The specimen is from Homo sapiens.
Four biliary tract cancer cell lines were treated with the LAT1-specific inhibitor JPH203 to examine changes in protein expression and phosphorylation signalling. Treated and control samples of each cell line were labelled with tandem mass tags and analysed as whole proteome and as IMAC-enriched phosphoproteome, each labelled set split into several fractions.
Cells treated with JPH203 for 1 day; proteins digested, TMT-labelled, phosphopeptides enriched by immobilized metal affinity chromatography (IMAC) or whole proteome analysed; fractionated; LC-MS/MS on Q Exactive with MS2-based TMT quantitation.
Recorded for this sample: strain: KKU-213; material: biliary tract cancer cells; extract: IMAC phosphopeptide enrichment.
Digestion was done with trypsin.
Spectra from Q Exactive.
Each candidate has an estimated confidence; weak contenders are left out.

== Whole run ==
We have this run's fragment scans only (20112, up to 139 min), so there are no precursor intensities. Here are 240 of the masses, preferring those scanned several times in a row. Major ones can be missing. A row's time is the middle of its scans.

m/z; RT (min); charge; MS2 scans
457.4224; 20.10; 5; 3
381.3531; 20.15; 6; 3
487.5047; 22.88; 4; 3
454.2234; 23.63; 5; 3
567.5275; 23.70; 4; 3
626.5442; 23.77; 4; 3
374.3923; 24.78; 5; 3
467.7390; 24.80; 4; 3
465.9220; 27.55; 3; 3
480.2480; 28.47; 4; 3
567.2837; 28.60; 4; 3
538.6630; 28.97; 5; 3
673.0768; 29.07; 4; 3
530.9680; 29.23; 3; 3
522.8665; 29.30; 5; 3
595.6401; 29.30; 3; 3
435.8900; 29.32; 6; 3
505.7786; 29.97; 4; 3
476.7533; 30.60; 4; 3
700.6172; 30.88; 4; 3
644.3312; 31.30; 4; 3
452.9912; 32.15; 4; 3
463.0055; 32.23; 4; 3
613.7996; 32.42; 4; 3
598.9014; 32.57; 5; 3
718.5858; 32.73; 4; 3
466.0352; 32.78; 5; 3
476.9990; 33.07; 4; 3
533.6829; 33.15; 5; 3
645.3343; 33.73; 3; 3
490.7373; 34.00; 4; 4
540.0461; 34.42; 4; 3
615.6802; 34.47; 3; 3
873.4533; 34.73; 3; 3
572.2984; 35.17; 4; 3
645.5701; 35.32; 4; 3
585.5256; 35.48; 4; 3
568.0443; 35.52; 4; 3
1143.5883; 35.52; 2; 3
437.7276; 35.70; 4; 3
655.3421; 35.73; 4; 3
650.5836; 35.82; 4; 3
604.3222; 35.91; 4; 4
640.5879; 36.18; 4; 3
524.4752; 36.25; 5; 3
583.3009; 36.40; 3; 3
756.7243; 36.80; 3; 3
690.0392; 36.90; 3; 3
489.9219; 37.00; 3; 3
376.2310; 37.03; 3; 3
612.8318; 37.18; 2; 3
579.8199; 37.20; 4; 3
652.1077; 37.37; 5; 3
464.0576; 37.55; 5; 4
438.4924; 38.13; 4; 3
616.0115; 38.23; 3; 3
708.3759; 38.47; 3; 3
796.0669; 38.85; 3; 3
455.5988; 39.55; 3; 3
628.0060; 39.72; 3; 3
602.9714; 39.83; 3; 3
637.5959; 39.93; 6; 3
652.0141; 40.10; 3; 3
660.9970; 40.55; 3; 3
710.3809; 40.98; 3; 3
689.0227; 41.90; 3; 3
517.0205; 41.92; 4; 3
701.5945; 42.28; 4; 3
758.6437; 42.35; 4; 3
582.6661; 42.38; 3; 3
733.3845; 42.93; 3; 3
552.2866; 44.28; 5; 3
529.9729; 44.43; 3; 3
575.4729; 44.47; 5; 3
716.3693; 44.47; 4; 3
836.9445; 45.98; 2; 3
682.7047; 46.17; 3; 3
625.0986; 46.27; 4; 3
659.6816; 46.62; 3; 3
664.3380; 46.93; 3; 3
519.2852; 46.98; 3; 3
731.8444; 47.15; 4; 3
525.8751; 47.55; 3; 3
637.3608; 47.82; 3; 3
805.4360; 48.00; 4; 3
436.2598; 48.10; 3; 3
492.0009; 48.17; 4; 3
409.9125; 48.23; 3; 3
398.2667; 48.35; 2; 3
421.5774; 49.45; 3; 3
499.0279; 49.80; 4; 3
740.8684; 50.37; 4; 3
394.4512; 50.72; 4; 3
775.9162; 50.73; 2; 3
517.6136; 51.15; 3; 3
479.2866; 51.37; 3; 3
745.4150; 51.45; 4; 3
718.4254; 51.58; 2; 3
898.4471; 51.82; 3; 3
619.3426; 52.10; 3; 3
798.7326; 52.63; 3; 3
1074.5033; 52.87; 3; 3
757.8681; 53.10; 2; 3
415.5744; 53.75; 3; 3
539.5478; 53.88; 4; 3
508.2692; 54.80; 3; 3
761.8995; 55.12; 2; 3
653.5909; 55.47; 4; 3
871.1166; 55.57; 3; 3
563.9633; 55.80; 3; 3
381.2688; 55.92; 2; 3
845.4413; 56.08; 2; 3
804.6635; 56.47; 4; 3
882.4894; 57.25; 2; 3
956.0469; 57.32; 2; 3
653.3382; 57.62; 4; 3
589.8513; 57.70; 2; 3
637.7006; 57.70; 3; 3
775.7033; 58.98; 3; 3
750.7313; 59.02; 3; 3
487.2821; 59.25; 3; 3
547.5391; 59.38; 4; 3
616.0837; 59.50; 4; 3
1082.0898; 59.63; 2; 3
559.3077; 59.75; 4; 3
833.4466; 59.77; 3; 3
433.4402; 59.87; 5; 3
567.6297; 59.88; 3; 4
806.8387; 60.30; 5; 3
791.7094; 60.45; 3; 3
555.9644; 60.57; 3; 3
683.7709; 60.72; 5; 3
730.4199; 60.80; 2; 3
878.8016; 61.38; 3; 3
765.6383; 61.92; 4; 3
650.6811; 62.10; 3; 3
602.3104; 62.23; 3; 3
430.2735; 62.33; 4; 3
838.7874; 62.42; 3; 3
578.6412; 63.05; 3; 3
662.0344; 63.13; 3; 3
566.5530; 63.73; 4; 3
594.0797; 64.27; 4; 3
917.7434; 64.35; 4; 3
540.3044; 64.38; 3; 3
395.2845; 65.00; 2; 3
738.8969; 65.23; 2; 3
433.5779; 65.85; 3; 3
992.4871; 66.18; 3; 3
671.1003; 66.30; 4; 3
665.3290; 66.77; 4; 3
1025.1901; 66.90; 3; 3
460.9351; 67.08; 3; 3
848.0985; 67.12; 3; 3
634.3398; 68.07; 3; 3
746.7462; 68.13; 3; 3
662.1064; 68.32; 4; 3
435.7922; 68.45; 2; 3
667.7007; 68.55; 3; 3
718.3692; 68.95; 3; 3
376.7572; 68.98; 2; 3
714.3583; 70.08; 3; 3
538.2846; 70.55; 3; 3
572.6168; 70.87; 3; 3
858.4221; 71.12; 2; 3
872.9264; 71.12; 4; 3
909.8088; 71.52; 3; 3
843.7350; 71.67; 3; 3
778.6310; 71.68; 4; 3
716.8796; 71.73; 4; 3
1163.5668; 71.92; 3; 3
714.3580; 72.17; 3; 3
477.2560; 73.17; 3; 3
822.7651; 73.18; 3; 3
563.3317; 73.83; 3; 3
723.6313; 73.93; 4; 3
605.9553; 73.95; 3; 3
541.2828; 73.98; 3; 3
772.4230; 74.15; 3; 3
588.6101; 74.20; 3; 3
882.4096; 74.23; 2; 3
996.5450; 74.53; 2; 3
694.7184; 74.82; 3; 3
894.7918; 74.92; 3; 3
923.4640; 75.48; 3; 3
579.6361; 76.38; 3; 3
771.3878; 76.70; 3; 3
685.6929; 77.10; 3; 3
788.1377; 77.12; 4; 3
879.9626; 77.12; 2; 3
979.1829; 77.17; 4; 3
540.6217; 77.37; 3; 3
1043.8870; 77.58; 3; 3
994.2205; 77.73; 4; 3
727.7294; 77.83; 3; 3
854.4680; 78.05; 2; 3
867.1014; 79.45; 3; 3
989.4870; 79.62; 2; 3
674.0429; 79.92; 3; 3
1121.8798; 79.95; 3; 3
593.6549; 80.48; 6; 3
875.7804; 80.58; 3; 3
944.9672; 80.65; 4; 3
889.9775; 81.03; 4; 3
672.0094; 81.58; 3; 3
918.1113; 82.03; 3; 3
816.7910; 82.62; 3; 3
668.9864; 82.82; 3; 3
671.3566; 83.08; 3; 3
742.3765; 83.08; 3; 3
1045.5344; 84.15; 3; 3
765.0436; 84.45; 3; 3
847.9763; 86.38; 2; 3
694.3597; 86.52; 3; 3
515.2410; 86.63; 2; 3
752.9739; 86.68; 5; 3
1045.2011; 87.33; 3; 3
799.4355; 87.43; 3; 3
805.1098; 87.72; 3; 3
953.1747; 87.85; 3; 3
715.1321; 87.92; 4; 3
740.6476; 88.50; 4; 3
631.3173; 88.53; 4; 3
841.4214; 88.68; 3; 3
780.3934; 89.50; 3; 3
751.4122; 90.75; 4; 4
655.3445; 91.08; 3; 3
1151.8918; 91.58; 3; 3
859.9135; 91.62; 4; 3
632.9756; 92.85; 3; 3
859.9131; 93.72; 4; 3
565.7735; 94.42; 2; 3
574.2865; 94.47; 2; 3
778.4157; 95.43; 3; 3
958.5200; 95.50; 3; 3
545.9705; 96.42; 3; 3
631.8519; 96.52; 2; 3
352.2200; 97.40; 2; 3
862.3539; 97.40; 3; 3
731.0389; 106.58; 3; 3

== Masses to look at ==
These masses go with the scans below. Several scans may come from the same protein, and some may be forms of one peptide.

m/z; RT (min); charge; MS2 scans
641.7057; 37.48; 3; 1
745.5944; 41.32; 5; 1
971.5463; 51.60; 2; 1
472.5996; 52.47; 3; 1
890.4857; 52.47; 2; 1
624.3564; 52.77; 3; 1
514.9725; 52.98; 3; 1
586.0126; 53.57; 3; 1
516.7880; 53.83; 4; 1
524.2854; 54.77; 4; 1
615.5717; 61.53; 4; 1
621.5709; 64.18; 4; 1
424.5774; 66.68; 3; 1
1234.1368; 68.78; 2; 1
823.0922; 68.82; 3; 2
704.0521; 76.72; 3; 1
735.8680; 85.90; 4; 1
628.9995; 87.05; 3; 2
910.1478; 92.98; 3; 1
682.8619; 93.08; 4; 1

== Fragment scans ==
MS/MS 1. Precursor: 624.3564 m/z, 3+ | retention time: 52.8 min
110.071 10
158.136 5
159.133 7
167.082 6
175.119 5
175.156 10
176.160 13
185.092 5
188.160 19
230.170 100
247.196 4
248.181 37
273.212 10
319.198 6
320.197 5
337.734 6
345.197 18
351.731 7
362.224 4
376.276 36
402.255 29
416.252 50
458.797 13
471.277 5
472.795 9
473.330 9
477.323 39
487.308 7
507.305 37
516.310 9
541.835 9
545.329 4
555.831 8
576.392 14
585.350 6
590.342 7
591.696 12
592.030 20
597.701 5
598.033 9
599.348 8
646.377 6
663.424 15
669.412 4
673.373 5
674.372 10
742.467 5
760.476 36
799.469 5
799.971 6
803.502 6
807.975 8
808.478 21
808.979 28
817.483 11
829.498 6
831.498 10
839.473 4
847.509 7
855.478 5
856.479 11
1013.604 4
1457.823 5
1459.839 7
Ion assignments: [(376.276, "y1 +K[TMT6plex]"), (477.323, "y2 +T"), (576.392, "y3 +V"), (663.424, "y4 +S"), (760.476, "y5 +P"), (345.197, "b1 +[TMT6plex]-D"), (351.731, "b2^2 +K[TMT6plex]"), (831.498, "b3 +E"), (416.252, "b3^2"), (472.795, "b4^2 +I"), (742.467, "y5-H2O"), (829.498, "y6-H3PO4"), (1013.604, "b5-H3PO4"), (507.305, "b5-H3PO4^2"), (555.831, "b6-H3PO4^2"), (599.348, "b7-H3PO4^2"), (803.502, "a3"), (591.696, "prec-H3PO4^3"), (230.170, "cleaved tag"), (592.030, "prec-H3PO4^3 iso1")]
Peptide call: [TMT6plex]-DK[TMT6plex]EIS[Phospho]PSVTK[TMT6plex]
Confidence in the match: almost certain

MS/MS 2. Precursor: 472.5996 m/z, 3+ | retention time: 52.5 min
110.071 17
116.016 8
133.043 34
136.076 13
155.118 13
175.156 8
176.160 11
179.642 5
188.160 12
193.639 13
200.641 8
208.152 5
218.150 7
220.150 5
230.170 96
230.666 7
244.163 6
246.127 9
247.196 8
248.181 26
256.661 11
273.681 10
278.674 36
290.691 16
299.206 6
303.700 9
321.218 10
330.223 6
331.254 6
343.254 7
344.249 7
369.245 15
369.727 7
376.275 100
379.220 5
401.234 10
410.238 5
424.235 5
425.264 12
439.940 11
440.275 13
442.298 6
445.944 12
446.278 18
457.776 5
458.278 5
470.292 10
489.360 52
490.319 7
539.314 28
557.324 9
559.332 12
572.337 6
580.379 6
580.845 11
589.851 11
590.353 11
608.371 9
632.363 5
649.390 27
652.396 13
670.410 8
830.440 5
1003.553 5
Ion assignments: [(376.275, "y1 +K[TMT6plex]"), (489.360, "y2 +L"), (649.390, "y3 +C[Carbamidomethyl]"), (193.639, "b1^2 +[TMT6plex]-R"), (244.163, "b2^2 +T"), (632.363, "y3-NH3"), (470.292, "b2-NH3"), (278.674, "b3-H3PO4^2"), (439.940, "prec-H3PO4^3"), (133.043, "Imm-C(cam)"), (230.170, "cleaved tag"), (440.275, "prec-H3PO4^3 iso1")]
Peptide call: [TMT6plex]-RTS[Phospho]LC[Carbamidomethyl]LK[TMT6plex]
Confidence in the match: almost certain

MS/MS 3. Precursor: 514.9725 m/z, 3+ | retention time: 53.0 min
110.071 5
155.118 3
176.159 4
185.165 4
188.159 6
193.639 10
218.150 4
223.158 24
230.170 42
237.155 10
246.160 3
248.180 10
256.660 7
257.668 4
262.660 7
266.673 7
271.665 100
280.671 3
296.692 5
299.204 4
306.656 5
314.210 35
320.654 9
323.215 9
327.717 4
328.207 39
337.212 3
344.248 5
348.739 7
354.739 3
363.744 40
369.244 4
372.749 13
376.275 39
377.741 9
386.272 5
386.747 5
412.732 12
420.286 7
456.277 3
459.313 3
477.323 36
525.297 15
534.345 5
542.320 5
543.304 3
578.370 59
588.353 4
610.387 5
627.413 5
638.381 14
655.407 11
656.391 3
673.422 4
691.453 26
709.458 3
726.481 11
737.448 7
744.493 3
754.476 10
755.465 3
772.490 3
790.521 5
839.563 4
Ion assignments: [(376.275, "y1 +K[TMT6plex]"), (477.323, "y2 +T"), (578.370, "y3 +T"), (691.453, "y4 +I"), (790.521, "y5 +V"), (386.272, "b1 +[TMT6plex]-R"), (193.639, "b1^2"), (237.155, "b2^2 +S"), (320.654, "b3^2 +S[Phospho]"), (459.313, "y2-H2O"), (456.277, "b2-NH3"), (542.320, "b3-H3PO4"), (271.665, "b3-H3PO4^2"), (655.407, "b4-H3PO4"), (328.207, "b4-H3PO4^2"), (754.476, "b5-H3PO4"), (377.741, "b5-H3PO4^2"), (230.170, "cleaved tag")]
Peptide call: [TMT6plex]-RSS[Phospho]LVITTK[TMT6plex]
Confidence in the match: almost certain

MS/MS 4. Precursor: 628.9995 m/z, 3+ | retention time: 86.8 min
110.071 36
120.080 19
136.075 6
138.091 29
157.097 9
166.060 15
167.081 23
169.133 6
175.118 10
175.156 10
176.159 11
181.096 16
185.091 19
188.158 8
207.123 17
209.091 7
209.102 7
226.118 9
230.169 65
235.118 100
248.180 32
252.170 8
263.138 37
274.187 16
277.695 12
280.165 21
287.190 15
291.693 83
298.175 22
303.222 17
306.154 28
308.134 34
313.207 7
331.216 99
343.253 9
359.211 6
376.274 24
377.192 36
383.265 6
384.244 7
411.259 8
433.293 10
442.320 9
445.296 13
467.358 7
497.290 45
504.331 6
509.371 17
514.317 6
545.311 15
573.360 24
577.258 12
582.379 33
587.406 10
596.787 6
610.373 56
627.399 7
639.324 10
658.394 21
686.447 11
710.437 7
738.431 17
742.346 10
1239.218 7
Ion assignments: no ion series assigned
Peptide call: no reliable match

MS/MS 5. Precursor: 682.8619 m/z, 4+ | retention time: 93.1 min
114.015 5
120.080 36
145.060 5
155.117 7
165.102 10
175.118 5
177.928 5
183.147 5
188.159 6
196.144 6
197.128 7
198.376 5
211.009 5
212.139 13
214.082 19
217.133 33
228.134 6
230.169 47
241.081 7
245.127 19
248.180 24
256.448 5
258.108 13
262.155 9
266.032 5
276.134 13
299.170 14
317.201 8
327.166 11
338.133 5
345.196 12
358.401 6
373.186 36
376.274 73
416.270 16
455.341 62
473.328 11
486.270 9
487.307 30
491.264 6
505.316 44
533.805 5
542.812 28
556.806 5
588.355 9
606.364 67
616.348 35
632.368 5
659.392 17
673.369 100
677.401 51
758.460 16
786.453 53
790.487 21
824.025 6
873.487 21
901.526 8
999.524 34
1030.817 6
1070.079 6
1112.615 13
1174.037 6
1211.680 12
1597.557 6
Ion assignments: [(376.274, "y1 +K[TMT6plex]"), (505.316, "y2 +E"), (606.364, "y3 +T"), (677.401, "y4 +A"), (790.487, "y5 +L"), (317.201, "b1 +[TMT6plex]-S"), (416.270, "b2 +V"), (487.307, "b3 +A"), (616.348, "b4 +E"), (673.369, "b5 +G"), (786.453, "b6 +L"), (873.487, "b7 +S"), (588.355, "y3-H2O"), (659.392, "y4-H2O"), (999.524, "b9-H3PO4"), (1112.615, "b10-H3PO4"), (1211.680, "b11-H3PO4"), (758.460, "a6"), (145.060, "int. SG"), (217.133, "int. PF-CO"), (228.134, "int. VQ"), (245.127, "int. PF"), (258.108, "int. QE"), (276.134, "int. FQ"), (373.186, "int. PFQ"), (486.270, "int. PFQL"), (120.080, "Imm-F"), (230.169, "cleaved tag")]
Peptide call: [TMT6plex]-SVAEGLSGS[Phospho]LVQEPFQLATEK[TMT6plex]
Confidence in the match: highly likely

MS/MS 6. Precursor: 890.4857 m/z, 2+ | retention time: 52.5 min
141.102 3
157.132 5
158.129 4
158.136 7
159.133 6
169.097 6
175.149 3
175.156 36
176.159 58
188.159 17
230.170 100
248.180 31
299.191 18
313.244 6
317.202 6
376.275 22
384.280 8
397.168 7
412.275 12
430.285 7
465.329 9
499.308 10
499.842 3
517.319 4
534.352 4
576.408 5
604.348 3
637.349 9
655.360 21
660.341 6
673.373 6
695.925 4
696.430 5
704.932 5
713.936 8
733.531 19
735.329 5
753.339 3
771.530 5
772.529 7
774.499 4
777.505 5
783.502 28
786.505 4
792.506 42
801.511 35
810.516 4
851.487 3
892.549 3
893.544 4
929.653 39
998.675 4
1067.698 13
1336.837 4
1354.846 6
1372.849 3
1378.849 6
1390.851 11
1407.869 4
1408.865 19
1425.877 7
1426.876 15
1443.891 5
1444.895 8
Ion assignments: [(376.275, "y1 +K[TMT6plex]"), (733.531, "y2 +K[TMT6plex]"), (929.653, "y4 +PV"), (465.329, "y4^2"), (317.202, "b1 +[TMT6plex]-S"), (430.285, "b2 +L"), (517.319, "b3 +S"), (998.675, "y5-H3PO4"), (499.842, "y5-H3PO4^2"), (412.275, "b2-H2O"), (499.308, "b3-H2O"), (753.339, "b5-H3PO4"), (230.170, "cleaved tag")]
Peptide call: [TMT6plex]-SLSS[Phospho]S[Phospho]PVK[TMT6plex]K[TMT6plex]
Confidence in the match: highly likely
Alternative assignments: [TMT6plex]-SLS[Phospho]SS[Phospho]PVK[TMT6plex]K[TMT6plex] [less likely]
Localization is not certain.

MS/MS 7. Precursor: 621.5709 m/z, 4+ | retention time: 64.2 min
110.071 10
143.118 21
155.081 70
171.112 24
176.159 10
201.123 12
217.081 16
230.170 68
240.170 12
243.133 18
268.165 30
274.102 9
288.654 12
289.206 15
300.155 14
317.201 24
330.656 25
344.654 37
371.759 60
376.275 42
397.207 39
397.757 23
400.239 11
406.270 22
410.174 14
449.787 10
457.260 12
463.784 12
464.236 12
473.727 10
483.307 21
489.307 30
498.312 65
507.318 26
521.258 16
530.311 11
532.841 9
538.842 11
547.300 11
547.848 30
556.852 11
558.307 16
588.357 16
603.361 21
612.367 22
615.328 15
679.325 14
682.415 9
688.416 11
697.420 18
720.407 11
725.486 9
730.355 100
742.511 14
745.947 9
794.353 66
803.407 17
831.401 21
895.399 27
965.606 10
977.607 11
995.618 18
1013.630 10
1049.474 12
Ion assignments: [(376.275, "y1 +K[TMT6plex]"), (742.511, "y4 +PLR"), (371.759, "y4^2"), (547.300, "y7^2 +PSS[Phospho]"), (317.201, "b1 +[TMT6plex]-S"), (464.236, "b2 +M[Oxidation]"), (521.258, "b3 +G"), (679.325, "b5 +TG"), (794.353, "b6 +D"), (895.399, "b7 +T"), (1049.474, "b9 +PG"), (725.486, "y4-NH3"), (406.270, "y5-H3PO4^2"), (449.787, "y6-H3PO4^2"), (995.618, "y7-H3PO4"), (498.312, "y7-H3PO4^2"), (547.848, "y8-H3PO4^2"), (612.367, "y9-H3PO4^2"), (697.420, "y11-H3PO4^2"), (745.947, "y12-H3PO4^2"), (400.239, "b2-CH4SO"), (457.260, "b3-CH4SO"), (558.307, "b4-CH4SO"), (615.328, "b5-CH4SO"), (730.355, "b6-CH4SO"), (831.401, "b7-CH4SO"), (289.206, "a1"), (268.165, "int. PGL"), (274.102, "int. TGD"), (300.155, "int. GLE"), (397.207, "int. PGLE"), (230.170, "cleaved tag")]
Peptide call: [TMT6plex]-SM[Oxidation]GTGDTPGLEVPSS[Phospho]PLRK[TMT6plex]
Confidence in the match: highly likely

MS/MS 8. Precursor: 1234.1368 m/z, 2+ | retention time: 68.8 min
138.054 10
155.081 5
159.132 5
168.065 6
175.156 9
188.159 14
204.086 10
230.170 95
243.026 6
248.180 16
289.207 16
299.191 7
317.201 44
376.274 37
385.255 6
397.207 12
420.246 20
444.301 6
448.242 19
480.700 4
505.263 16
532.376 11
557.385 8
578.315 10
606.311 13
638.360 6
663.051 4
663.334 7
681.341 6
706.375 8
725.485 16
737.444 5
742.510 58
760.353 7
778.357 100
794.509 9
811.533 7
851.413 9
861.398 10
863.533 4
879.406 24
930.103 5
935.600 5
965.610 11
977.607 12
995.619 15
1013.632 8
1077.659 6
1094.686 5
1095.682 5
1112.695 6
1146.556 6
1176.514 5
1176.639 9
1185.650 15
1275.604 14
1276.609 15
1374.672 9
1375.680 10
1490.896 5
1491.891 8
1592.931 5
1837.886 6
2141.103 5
Compared with scan 7, the neutral mass is about 16.00 Da lighter. Recurring here: that scan's b1, y1 and y4. Moved by the same mass: that scan's b2 to 448.242, b3 to 505.263, b5 to 663.334, b6 to 778.357, b7 to 879.406.
Ion assignments: [(376.274, "y1 +K[TMT6plex]"), (532.376, "y2 +R"), (742.510, "y4 +PL"), (317.201, "b1 +[TMT6plex]-S"), (448.242, "b2 +M"), (505.263, "b3 +G"), (606.311, "b4 +T"), (663.334, "b5 +G"), (778.357, "b6 +D"), (879.406, "b7 +T"), (1146.556, "b10 +PGL"), (1275.604, "b11 +E"), (1374.672, "b12 +V"), (725.485, "y4-NH3"), (811.533, "y5-H3PO4"), (995.619, "y7-H3PO4"), (1094.686, "y8-H3PO4"), (1490.896, "y12-H3PO4"), (760.353, "b6-H2O"), (861.398, "b7-H2O"), (289.207, "a1"), (420.246, "a2"), (578.315, "a4"), (851.413, "a7"), (155.081, "int. PG"), (397.207, "int. PGLE"), (230.170, "cleaved tag"), (1095.682, "y8-H3PO4 iso1"), (1276.609, "b11 iso1"), (1375.680, "b12 iso1"), (1491.891, "y12-H3PO4 iso1")]
Peptide call: [TMT6plex]-SMGTGDTPGLEVPSS[Phospho]PLRK[TMT6plex]
Confidence in the match: highly likely

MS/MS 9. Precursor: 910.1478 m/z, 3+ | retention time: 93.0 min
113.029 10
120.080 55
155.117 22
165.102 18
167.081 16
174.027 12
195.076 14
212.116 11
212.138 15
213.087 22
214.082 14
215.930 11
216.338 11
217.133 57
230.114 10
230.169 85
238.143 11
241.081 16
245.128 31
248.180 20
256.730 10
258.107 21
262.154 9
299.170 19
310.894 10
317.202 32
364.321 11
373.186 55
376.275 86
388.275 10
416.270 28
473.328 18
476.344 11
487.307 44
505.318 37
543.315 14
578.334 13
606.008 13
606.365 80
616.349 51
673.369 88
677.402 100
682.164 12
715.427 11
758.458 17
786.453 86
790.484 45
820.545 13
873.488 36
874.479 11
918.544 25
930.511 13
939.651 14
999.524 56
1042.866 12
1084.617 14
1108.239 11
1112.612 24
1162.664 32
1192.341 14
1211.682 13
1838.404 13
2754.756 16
Same neutral mass as scan 5, in a different charge state and at about the same time. Shared peaks include scan 5's b5, b6, b7, y1, y2, y3, y4 and y5.
Ion assignments: [(376.275, "y1 +K[TMT6plex]"), (505.318, "y2 +E"), (606.365, "y3 +T"), (677.402, "y4 +A"), (790.484, "y5 +L"), (918.544, "y6 +Q"), (1162.664, "y8 +PF"), (317.202, "b1 +[TMT6plex]-S"), (416.270, "b2 +V"), (487.307, "b3 +A"), (616.349, "b4 +E"), (673.369, "b5 +G"), (786.453, "b6 +L"), (873.488, "b7 +S"), (930.511, "b8 +G"), (999.524, "b9-H3PO4"), (1112.612, "b10-H3PO4"), (1211.682, "b11-H3PO4"), (388.275, "a2"), (758.458, "a6"), (217.133, "int. PF-CO"), (230.114, "int. QE-CO"), (245.128, "int. PF"), (258.107, "int. QE"), (373.186, "int. PFQ"), (120.080, "Imm-F"), (230.169, "cleaved tag")]
Peptide call: [TMT6plex]-SVAEGLSGS[Phospho]LVQEPFQLATEK[TMT6plex]
Confidence in the match: almost certain

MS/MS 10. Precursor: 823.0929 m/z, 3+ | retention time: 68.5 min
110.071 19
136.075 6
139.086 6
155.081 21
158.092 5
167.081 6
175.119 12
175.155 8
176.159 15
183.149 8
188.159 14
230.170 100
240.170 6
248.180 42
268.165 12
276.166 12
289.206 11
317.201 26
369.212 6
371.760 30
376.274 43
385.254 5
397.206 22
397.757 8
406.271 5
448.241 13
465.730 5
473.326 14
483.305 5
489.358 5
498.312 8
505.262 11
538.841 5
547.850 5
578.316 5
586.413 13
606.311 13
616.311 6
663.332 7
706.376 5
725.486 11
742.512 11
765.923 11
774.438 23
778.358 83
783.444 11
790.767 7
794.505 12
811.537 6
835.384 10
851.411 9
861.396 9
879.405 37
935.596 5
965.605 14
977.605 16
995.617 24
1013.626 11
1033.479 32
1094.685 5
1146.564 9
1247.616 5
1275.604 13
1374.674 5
Same neutral mass as scan 8, at another charge and at about the same time. The peaks in common include that scan's b5, b6, b7, b10, b11, b12, y1 and y4.
Ion assignments: [(376.274, "y1 +K[TMT6plex]"), (742.512, "y4 +PLR"), (371.760, "y4^2"), (317.201, "b1 +[TMT6plex]-S"), (448.241, "b2 +M"), (505.262, "b3 +G"), (606.311, "b4 +T"), (663.332, "b5 +G"), (778.358, "b6 +D"), (879.405, "b7 +T"), (1033.479, "b9 +PG"), (1146.564, "b10 +L"), (1275.604, "b11 +E"), (1374.674, "b12 +V"), (725.486, "y4-NH3"), (811.537, "y5-H3PO4"), (406.271, "y5-H3PO4^2"), (995.617, "y7-H3PO4"), (498.312, "y7-H3PO4^2"), (1094.685, "y8-H3PO4"), (547.850, "y8-H3PO4^2"), (861.396, "b7-H2O"), (289.206, "a1"), (578.316, "a4"), (851.411, "a7"), (1247.616, "a11"), (155.081, "int. PG"), (268.165, "int. PGL"), (369.212, "int. TPGL"), (397.206, "int. PGLE"), (230.170, "cleaved tag")]
Peptide call: [TMT6plex]-SMGTGDTPGLEVPSS[Phospho]PLRK[TMT6plex]
Confidence in the match: almost certain

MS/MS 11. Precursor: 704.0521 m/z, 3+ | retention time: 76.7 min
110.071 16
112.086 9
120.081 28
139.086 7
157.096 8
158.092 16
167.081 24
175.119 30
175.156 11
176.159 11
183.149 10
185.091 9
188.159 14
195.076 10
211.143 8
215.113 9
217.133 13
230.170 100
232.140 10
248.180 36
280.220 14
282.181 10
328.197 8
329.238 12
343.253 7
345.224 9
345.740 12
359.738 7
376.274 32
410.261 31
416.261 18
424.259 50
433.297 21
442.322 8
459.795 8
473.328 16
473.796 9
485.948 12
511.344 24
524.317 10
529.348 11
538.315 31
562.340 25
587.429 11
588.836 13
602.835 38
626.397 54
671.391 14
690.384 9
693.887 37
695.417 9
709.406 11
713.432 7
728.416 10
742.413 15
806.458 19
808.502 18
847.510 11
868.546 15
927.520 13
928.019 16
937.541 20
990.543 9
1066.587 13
Ion assignments: [(175.119, "y1 +R"), (232.140, "y2 +G"), (345.224, "y3 +L"), (416.261, "y4 +A"), (529.348, "y5 +L"), (626.397, "y6 +P"), (587.429, "b1 +[TMT6plex]-K[TMT6plex]"), (359.738, "b2^2 +M"), (847.510, "b3 +E"), (424.259, "b3^2"), (473.796, "b4^2 +V"), (538.315, "b5^2 +E"), (602.835, "b6^2 +E"), (158.092, "y1-NH3"), (215.113, "y2-NH3"), (328.197, "y3-NH3"), (695.417, "y7-H3PO4"), (808.502, "y8-H3PO4"), (937.541, "y9-H3PO4"), (1066.587, "y10-H3PO4"), (693.887, "b8-H3PO4^2"), (742.413, "b9-H3PO4^2"), (671.391, "prec-H3PO4^3"), (282.181, "int. PLA"), (112.086, "Imm-R-NH3"), (230.170, "cleaved tag")]
Peptide call: [TMT6plex]-K[TMT6plex]MEVEELS[Phospho]PLALGR
Confidence in the match: almost certain

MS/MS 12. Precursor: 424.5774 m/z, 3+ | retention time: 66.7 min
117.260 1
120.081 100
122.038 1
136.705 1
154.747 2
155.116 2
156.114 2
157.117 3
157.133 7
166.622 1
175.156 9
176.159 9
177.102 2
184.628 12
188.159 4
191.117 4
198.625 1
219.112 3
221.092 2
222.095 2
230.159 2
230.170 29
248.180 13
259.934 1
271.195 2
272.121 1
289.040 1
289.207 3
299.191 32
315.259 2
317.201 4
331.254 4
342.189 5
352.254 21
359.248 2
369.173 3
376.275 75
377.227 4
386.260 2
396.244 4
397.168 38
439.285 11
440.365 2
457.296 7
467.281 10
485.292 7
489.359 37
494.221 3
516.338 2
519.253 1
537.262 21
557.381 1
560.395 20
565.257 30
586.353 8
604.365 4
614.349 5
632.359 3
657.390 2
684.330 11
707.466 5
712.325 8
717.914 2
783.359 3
Ion assignments: [(376.275, "y1 +K[TMT6plex]"), (489.359, "y2 +L"), (560.395, "y3 +A"), (707.466, "y4 +F"), (397.168, "b1 +[TMT6plex]-S[Phospho]"), (494.221, "b2 +P"), (565.257, "b3 +A"), (712.325, "b4 +F"), (783.359, "b5 +A"), (359.248, "y1-NH3"), (396.244, "b2-H3PO4"), (467.281, "b3-H3PO4"), (614.349, "b4-H3PO4"), (369.173, "a1"), (537.262, "a3"), (684.330, "a4"), (191.117, "int. AF-CO"), (219.112, "int. AF"), (120.081, "Imm-F"), (230.170, "cleaved tag")]
Peptide call: [TMT6plex]-S[Phospho]PAFALK[TMT6plex]
Confidence in the match: almost certain

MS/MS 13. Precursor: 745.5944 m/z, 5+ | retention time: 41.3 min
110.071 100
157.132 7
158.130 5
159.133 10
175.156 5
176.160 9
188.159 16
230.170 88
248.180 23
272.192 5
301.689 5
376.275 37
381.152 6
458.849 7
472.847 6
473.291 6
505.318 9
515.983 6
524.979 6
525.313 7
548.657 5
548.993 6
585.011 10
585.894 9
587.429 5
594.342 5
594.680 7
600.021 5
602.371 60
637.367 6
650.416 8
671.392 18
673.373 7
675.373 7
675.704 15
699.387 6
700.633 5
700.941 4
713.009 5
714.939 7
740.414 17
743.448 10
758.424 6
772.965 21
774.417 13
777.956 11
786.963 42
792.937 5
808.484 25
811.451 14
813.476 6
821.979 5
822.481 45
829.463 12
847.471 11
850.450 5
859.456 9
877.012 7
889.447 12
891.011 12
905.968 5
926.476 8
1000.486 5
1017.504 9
Ion assignments: [(376.275, "y1 +K[TMT6plex]"), (505.318, "y2 +E"), (602.371, "y3 +P"), (301.689, "y3^2"), (587.429, "b1 +[TMT6plex]-K[TMT6plex]"), (472.847, "b2^2 +K[TMT6plex]"), (585.894, "b4^2 +PE"), (650.416, "b5^2 +E"), (714.939, "b6^2 +E"), (743.448, "b7^2 +G"), (786.963, "b8^2 +S"), (524.979, "b8^3"), (822.481, "b9^2 +A"), (548.657, "b9^3"), (891.011, "b10^2 +H"), (594.342, "b10^3"), (675.373, "b12^3 +QD"), (671.392, "y4-H3PO4"), (758.424, "y5-H3PO4"), (829.463, "y6-H3PO4"), (777.956, "b8-H2O^2"), (813.476, "b9-H2O^2"), (381.152, "int. HQD"), (110.071, "Imm-H"), (230.170, "cleaved tag"), (525.313, "b8^3 iso1"), (548.993, "b9^3 iso1"), (594.680, "b10^3 iso1"), (675.704, "b12^3 iso1")]
Peptide call: [TMT6plex]-K[TMT6plex]K[TMT6plex]PEEEGSAHQDTAEK[TMT6plex]NASS[Phospho]PEK[TMT6plex] picked at isotope +1
Confidence in the match: highly likely

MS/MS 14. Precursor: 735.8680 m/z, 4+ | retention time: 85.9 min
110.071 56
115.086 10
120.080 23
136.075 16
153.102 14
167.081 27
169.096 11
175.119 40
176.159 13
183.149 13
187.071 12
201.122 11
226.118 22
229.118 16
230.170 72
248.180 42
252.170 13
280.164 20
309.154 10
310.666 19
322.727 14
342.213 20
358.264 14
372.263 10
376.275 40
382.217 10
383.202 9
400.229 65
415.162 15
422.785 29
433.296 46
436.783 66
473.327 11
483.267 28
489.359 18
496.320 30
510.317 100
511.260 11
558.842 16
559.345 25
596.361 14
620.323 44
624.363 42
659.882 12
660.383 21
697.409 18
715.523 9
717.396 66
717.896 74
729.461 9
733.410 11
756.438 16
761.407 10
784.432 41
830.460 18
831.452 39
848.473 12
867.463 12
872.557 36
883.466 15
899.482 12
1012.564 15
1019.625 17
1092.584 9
Ion assignments: [(175.119, "y1 +R"), (400.229, "y3 +PQ"), (322.727, "b2^2 +[TMT6plex]-K[TMT6plex]G"), (372.263, "b3^2 +V"), (872.557, "b4 +E"), (436.783, "b4^2"), (1019.625, "b5 +F"), (510.317, "b5^2"), (558.842, "b6^2 +P"), (624.363, "b7^2 +M"), (659.882, "b8^2 +A"), (717.396, "b9^2 +D"), (831.452, "b11^2 +LD"), (382.217, "y3-H2O"), (383.202, "y3-NH3"), (483.267, "y4-H3PO4"), (620.323, "y5-H3PO4"), (310.666, "y5-H3PO4^2"), (733.410, "y6-H3PO4"), (830.460, "y7-H3PO4"), (715.523, "a3"), (187.071, "int. AD"), (201.122, "int. VE-CO"), (226.118, "int. PQ"), (229.118, "int. VE"), (415.162, "int. PMAD"), (110.071, "Imm-H"), (120.080, "Imm-F"), (230.170, "cleaved tag"), (717.896, "b9^2 iso1")]
Peptide call: [TMT6plex]-K[TMT6plex]GVEFPMADLDALS[Phospho]PIHT[Phospho]PQR
Confidence in the match: almost certain

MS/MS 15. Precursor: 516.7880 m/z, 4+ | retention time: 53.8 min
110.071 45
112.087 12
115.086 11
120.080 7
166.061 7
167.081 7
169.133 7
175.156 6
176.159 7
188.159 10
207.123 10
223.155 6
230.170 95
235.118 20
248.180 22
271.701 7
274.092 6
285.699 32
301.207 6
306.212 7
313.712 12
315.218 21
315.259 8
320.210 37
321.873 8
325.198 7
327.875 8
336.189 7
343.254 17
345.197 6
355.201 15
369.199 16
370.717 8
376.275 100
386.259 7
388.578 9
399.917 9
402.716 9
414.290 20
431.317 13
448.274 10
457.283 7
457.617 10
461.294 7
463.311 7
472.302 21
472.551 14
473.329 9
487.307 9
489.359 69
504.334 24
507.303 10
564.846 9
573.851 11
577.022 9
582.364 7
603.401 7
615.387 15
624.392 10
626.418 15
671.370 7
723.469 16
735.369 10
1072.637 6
Ion assignments: [(376.275, "y1 +K[TMT6plex]"), (489.359, "y2 +I"), (626.418, "y3 +H"), (313.712, "y3^2"), (723.469, "y4 +P"), (343.254, "b1 +[TMT6plex]-L"), (414.290, "b2 +A"), (285.699, "b3^2 +R"), (369.199, "b4^2 +S[Phospho]"), (615.387, "y9-H3PO4^2"), (320.210, "b4-H3PO4^2"), (315.259, "a1"), (207.123, "int. PH-CO"), (235.118, "int. PH"), (325.198, "int. PAR"), (110.071, "Imm-H"), (112.087, "Imm-R-NH3"), (230.170, "cleaved tag")]
Peptide call: [TMT6plex]-LARS[Phospho]PARIS[Phospho]PHIK[TMT6plex]
Confidence in the match: almost certain

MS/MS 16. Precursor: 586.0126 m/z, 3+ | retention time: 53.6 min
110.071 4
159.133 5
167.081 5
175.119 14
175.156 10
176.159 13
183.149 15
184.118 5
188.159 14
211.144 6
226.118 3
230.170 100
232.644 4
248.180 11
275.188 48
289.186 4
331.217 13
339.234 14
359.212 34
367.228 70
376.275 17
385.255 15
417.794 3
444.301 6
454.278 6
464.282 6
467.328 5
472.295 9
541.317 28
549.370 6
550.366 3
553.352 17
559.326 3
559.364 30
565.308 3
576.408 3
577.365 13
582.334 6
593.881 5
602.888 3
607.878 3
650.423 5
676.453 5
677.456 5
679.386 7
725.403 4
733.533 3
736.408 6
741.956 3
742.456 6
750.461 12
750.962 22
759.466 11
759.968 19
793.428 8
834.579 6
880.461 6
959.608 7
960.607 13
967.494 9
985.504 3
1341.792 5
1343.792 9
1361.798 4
Ion assignments: [(376.275, "y1 +K[TMT6plex]"), (733.533, "y2 +K[TMT6plex]"), (834.579, "y3 +T"), (417.794, "y3^2"), (467.328, "y4^2 +V"), (359.212, "b1 +[TMT6plex]-E"), (472.295, "b2 +I"), (559.326, "b3 +S"), (550.366, "y6-H3PO4^2"), (593.881, "y7-H3PO4^2"), (650.423, "y8-H3PO4^2"), (541.317, "b3-H2O"), (725.403, "b5-H3PO4"), (331.217, "a1"), (444.301, "a2"), (553.352, "prec-H3PO4^3"), (230.170, "cleaved tag")]
Peptide call: [TMT6plex]-EISPS[Phospho]VTK[TMT6plex]K[TMT6plex]
Confidence in the match: about even
Alternative assignments: [TMT6plex]-EIS[Phospho]PSVTK[TMT6plex]K[TMT6plex] [about even]
Localization is not certain.

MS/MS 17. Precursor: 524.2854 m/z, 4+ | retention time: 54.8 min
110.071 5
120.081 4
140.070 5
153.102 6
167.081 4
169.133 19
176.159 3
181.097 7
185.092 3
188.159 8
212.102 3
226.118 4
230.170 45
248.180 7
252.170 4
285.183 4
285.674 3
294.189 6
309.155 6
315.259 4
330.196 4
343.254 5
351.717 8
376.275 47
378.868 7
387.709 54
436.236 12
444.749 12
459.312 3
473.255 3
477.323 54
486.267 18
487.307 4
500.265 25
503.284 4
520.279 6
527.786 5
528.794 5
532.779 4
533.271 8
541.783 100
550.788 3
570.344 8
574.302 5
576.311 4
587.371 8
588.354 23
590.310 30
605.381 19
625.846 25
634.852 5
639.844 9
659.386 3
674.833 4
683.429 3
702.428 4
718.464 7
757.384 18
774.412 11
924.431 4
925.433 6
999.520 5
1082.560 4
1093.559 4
Ion assignments: [(376.275, "y1 +K[TMT6plex]"), (477.323, "y2 +T"), (605.381, "y3 +Q"), (718.464, "y4 +L"), (343.254, "b1 +[TMT6plex]-I"), (503.284, "b2 +C[Carbamidomethyl]"), (659.386, "b3 +R"), (330.196, "b3^2"), (774.412, "b4 +D"), (387.709, "b4^2"), (436.236, "b5^2 +P"), (999.520, "b6 +Q"), (500.265, "b6^2"), (459.312, "y2-H2O"), (587.371, "y3-H2O"), (588.354, "y3-NH3"), (294.189, "y3-H2O^2"), (757.384, "b4-NH3"), (1082.560, "b7-H3PO4"), (541.783, "b7-H3PO4^2"), (590.310, "b8-H3PO4^2"), (639.844, "b9-H3PO4^2"), (315.259, "a1"), (226.118, "int. PQ"), (230.170, "cleaved tag")]
Peptide call: [TMT6plex]-IC[Carbamidomethyl]RDPQT[Phospho]PVLQTK[TMT6plex]
Confidence in the match: almost certain

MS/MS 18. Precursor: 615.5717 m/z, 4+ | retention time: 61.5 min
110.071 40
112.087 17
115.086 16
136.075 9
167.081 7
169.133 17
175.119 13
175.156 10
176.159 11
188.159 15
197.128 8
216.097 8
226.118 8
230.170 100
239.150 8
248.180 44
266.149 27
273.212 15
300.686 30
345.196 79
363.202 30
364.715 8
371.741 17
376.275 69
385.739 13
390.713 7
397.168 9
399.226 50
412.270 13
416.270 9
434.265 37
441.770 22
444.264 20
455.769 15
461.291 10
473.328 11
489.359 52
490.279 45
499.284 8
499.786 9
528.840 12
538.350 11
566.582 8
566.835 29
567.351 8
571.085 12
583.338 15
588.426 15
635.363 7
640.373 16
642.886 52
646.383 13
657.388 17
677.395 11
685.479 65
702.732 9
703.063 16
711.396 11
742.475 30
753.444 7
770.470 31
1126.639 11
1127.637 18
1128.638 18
Ion assignments: [(376.275, "y1 +K[TMT6plex]"), (489.359, "y2 +L"), (588.426, "y3 +V"), (685.479, "y4 +P"), (528.840, "y7^2 +SQR"), (642.886, "y9^2 +PM"), (345.196, "b1 +[TMT6plex]-D"), (444.264, "b2 +V"), (300.686, "b3^2 +R"), (364.715, "b4^2 +Q"), (677.395, "y10-H3PO4^2"), (583.338, "b3-NH3"), (711.396, "b4-NH3"), (399.226, "b5-H3PO4^2"), (455.769, "b6-H3PO4^2"), (416.270, "a2"), (112.087, "Imm-R-NH3"), (230.170, "cleaved tag")]
Peptide call: [TMT6plex]-DVRQS[Phospho]LS[Phospho]PMSQRPVLK[TMT6plex]
Confidence in the match: almost certain

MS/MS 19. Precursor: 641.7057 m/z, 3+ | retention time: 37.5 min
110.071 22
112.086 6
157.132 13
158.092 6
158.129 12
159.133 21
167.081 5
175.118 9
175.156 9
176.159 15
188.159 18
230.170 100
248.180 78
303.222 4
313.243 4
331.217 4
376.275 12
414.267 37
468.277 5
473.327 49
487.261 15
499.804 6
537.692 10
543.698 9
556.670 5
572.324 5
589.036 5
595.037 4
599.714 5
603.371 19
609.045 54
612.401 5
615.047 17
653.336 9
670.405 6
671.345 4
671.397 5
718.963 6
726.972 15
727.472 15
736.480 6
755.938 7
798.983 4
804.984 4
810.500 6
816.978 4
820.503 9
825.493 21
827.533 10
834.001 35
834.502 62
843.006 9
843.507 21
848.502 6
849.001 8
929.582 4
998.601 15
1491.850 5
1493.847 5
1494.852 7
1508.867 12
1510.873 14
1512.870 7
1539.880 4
Ion assignments: [(376.275, "y1 +K[TMT6plex]"), (473.327, "y2 +P"), (827.533, "y5 +PTR"), (414.267, "y5^2"), (572.324, "b3 +[Acetyl]-GDK[TMT6plex]"), (929.582, "b4 +K[TMT6plex]"), (612.401, "y3-NH3"), (810.500, "y5-NH3"), (998.601, "b5-H3PO4"), (499.804, "b5-H3PO4^2"), (609.045, "prec-H3PO4^3"), (112.086, "Imm-R-NH3"), (230.170, "cleaved tag")]
Peptide call: [Acetyl]-GDK[TMT6plex]K[TMT6plex]S[Phospho]PTRPK[TMT6plex]
Confidence in the match: almost certain

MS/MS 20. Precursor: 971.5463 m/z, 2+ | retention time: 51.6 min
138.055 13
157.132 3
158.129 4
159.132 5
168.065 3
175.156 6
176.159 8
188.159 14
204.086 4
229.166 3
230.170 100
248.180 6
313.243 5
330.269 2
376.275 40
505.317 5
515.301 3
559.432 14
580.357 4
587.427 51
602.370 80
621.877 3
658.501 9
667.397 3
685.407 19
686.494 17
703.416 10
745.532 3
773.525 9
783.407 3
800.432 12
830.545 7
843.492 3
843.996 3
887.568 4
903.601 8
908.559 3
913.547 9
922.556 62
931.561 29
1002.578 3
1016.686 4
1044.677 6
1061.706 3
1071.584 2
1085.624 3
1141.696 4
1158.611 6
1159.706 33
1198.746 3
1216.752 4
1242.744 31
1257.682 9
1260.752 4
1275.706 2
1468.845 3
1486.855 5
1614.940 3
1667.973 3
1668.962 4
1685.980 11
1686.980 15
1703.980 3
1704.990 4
Ion assignments: [(376.275, "y1 +K[TMT6plex]"), (505.317, "y2 +E"), (602.370, "y3 +P"), (587.427, "b1 +[TMT6plex]-K[TMT6plex]"), (686.494, "b2 +V"), (773.525, "b3 +S"), (830.545, "b4 +G"), (1044.677, "b6 +TL"), (1159.706, "b7 +D"), (580.357, "b7^2"), (685.407, "y4-H3PO4"), (800.432, "y5-H3PO4"), (1071.584, "y8-H3PO4"), (1158.611, "y9-H3PO4"), (1257.682, "y10-H3PO4"), (1141.696, "b7-H2O"), (1242.744, "b8-H3PO4"), (621.877, "b8-H3PO4^2"), (1468.845, "b10-H3PO4"), (559.432, "a1"), (658.501, "a2"), (745.532, "a3"), (1016.686, "a6"), (922.556, "prec-H3PO4^2"), (230.170, "cleaved tag")]
Peptide call: [TMT6plex]-K[TMT6plex]VSGTLDT[Phospho]PEK[TMT6plex]
Confidence in the match: almost certain

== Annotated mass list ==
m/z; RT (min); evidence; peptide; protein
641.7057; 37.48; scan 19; [Acetyl]-GDK[TMT6plex]K[TMT6plex]S[Phospho]PTRPK[TMT6plex]; RYBP (or a close relative)
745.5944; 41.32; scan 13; [TMT6plex]-K[TMT6plex]K[TMT6plex]PEEEGSAHQDTAEK[TMT6plex]NASS[Phospho]PEK[TMT6plex] picked at isotope +1; TPX2
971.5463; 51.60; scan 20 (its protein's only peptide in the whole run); [TMT6plex]-K[TMT6plex]VSGTLDT[Phospho]PEK[TMT6plex]; NIFK (rests on one peptide)
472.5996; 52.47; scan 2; [TMT6plex]-RTS[Phospho]LC[Carbamidomethyl]LK[TMT6plex]; ARID4A
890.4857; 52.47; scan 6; [TMT6plex]-SLSS[Phospho]S[Phospho]PVK[TMT6plex]K[TMT6plex] (site uncertain); CDC42EP4
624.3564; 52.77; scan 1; [TMT6plex]-DK[TMT6plex]EIS[Phospho]PSVTK[TMT6plex]; RYBP
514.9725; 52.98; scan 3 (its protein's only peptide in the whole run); [TMT6plex]-RSS[Phospho]LVITTK[TMT6plex]; KCNAB1 (or a close relative) (rests on one peptide)
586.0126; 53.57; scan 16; [TMT6plex]-EISPS[Phospho]VTK[TMT6plex]K[TMT6plex] (site uncertain); RYBP
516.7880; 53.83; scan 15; [TMT6plex]-LARS[Phospho]PARIS[Phospho]PHIK[TMT6plex]; ARID4A
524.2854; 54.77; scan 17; [TMT6plex]-IC[Carbamidomethyl]RDPQT[Phospho]PVLQTK[TMT6plex]; TPX2
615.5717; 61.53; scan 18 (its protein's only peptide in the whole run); [TMT6plex]-DVRQS[Phospho]LS[Phospho]PMSQRPVLK[TMT6plex]; DIAPH3 (rests on one peptide)
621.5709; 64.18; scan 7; [TMT6plex]-SM[Oxidation]GTGDTPGLEVPSS[Phospho]PLRK[TMT6plex]; ZC3HC1
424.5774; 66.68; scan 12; [TMT6plex]-S[Phospho]PAFALK[TMT6plex]; TPX2
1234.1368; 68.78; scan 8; [TMT6plex]-SMGTGDTPGLEVPSS[Phospho]PLRK[TMT6plex]; ZC3HC1
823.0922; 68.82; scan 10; [TMT6plex]-SMGTGDTPGLEVPSS[Phospho]PLRK[TMT6plex]; ZC3HC1
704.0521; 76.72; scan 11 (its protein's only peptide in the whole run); [TMT6plex]-K[TMT6plex]MEVEELS[Phospho]PLALGR; CDC25B (rests on one peptide)
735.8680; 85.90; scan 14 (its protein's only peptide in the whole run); [TMT6plex]-K[TMT6plex]GVEFPMADLDALS[Phospho]PIHT[Phospho]PQR; TOM1L2 (rests on one peptide)
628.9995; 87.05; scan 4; unlabelled; -
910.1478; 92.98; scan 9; [TMT6plex]-SVAEGLSGS[Phospho]LVQEPFQLATEK[TMT6plex]; TPX2
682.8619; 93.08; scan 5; [TMT6plex]-SVAEGLSGS[Phospho]LVQEPFQLATEK[TMT6plex]; TPX2

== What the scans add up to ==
- Scans 1, 16 and 19: 3 peptides of RING1 and YY1-binding protein (RYBP, Q8N488). These scans cover residues 4-13 and 95-105 of its 228 residues. 1 of the peptides could also come from a close relative.
- Scans 2 and 15: 2 peptides of AT-rich interactive domain-containing protein 4A (ARID4A, P29374). These scans cover residues 103-109 and 1137-1149 of its 1257 residues.
- Scans 5, 9, 12, 13 and 17: 4 peptides of Targeting protein for Xklp2 (TPX2, Q9ULW0). These scans cover residues 167-189, 363-375, 486-492 and 646-666 of its 747 residues.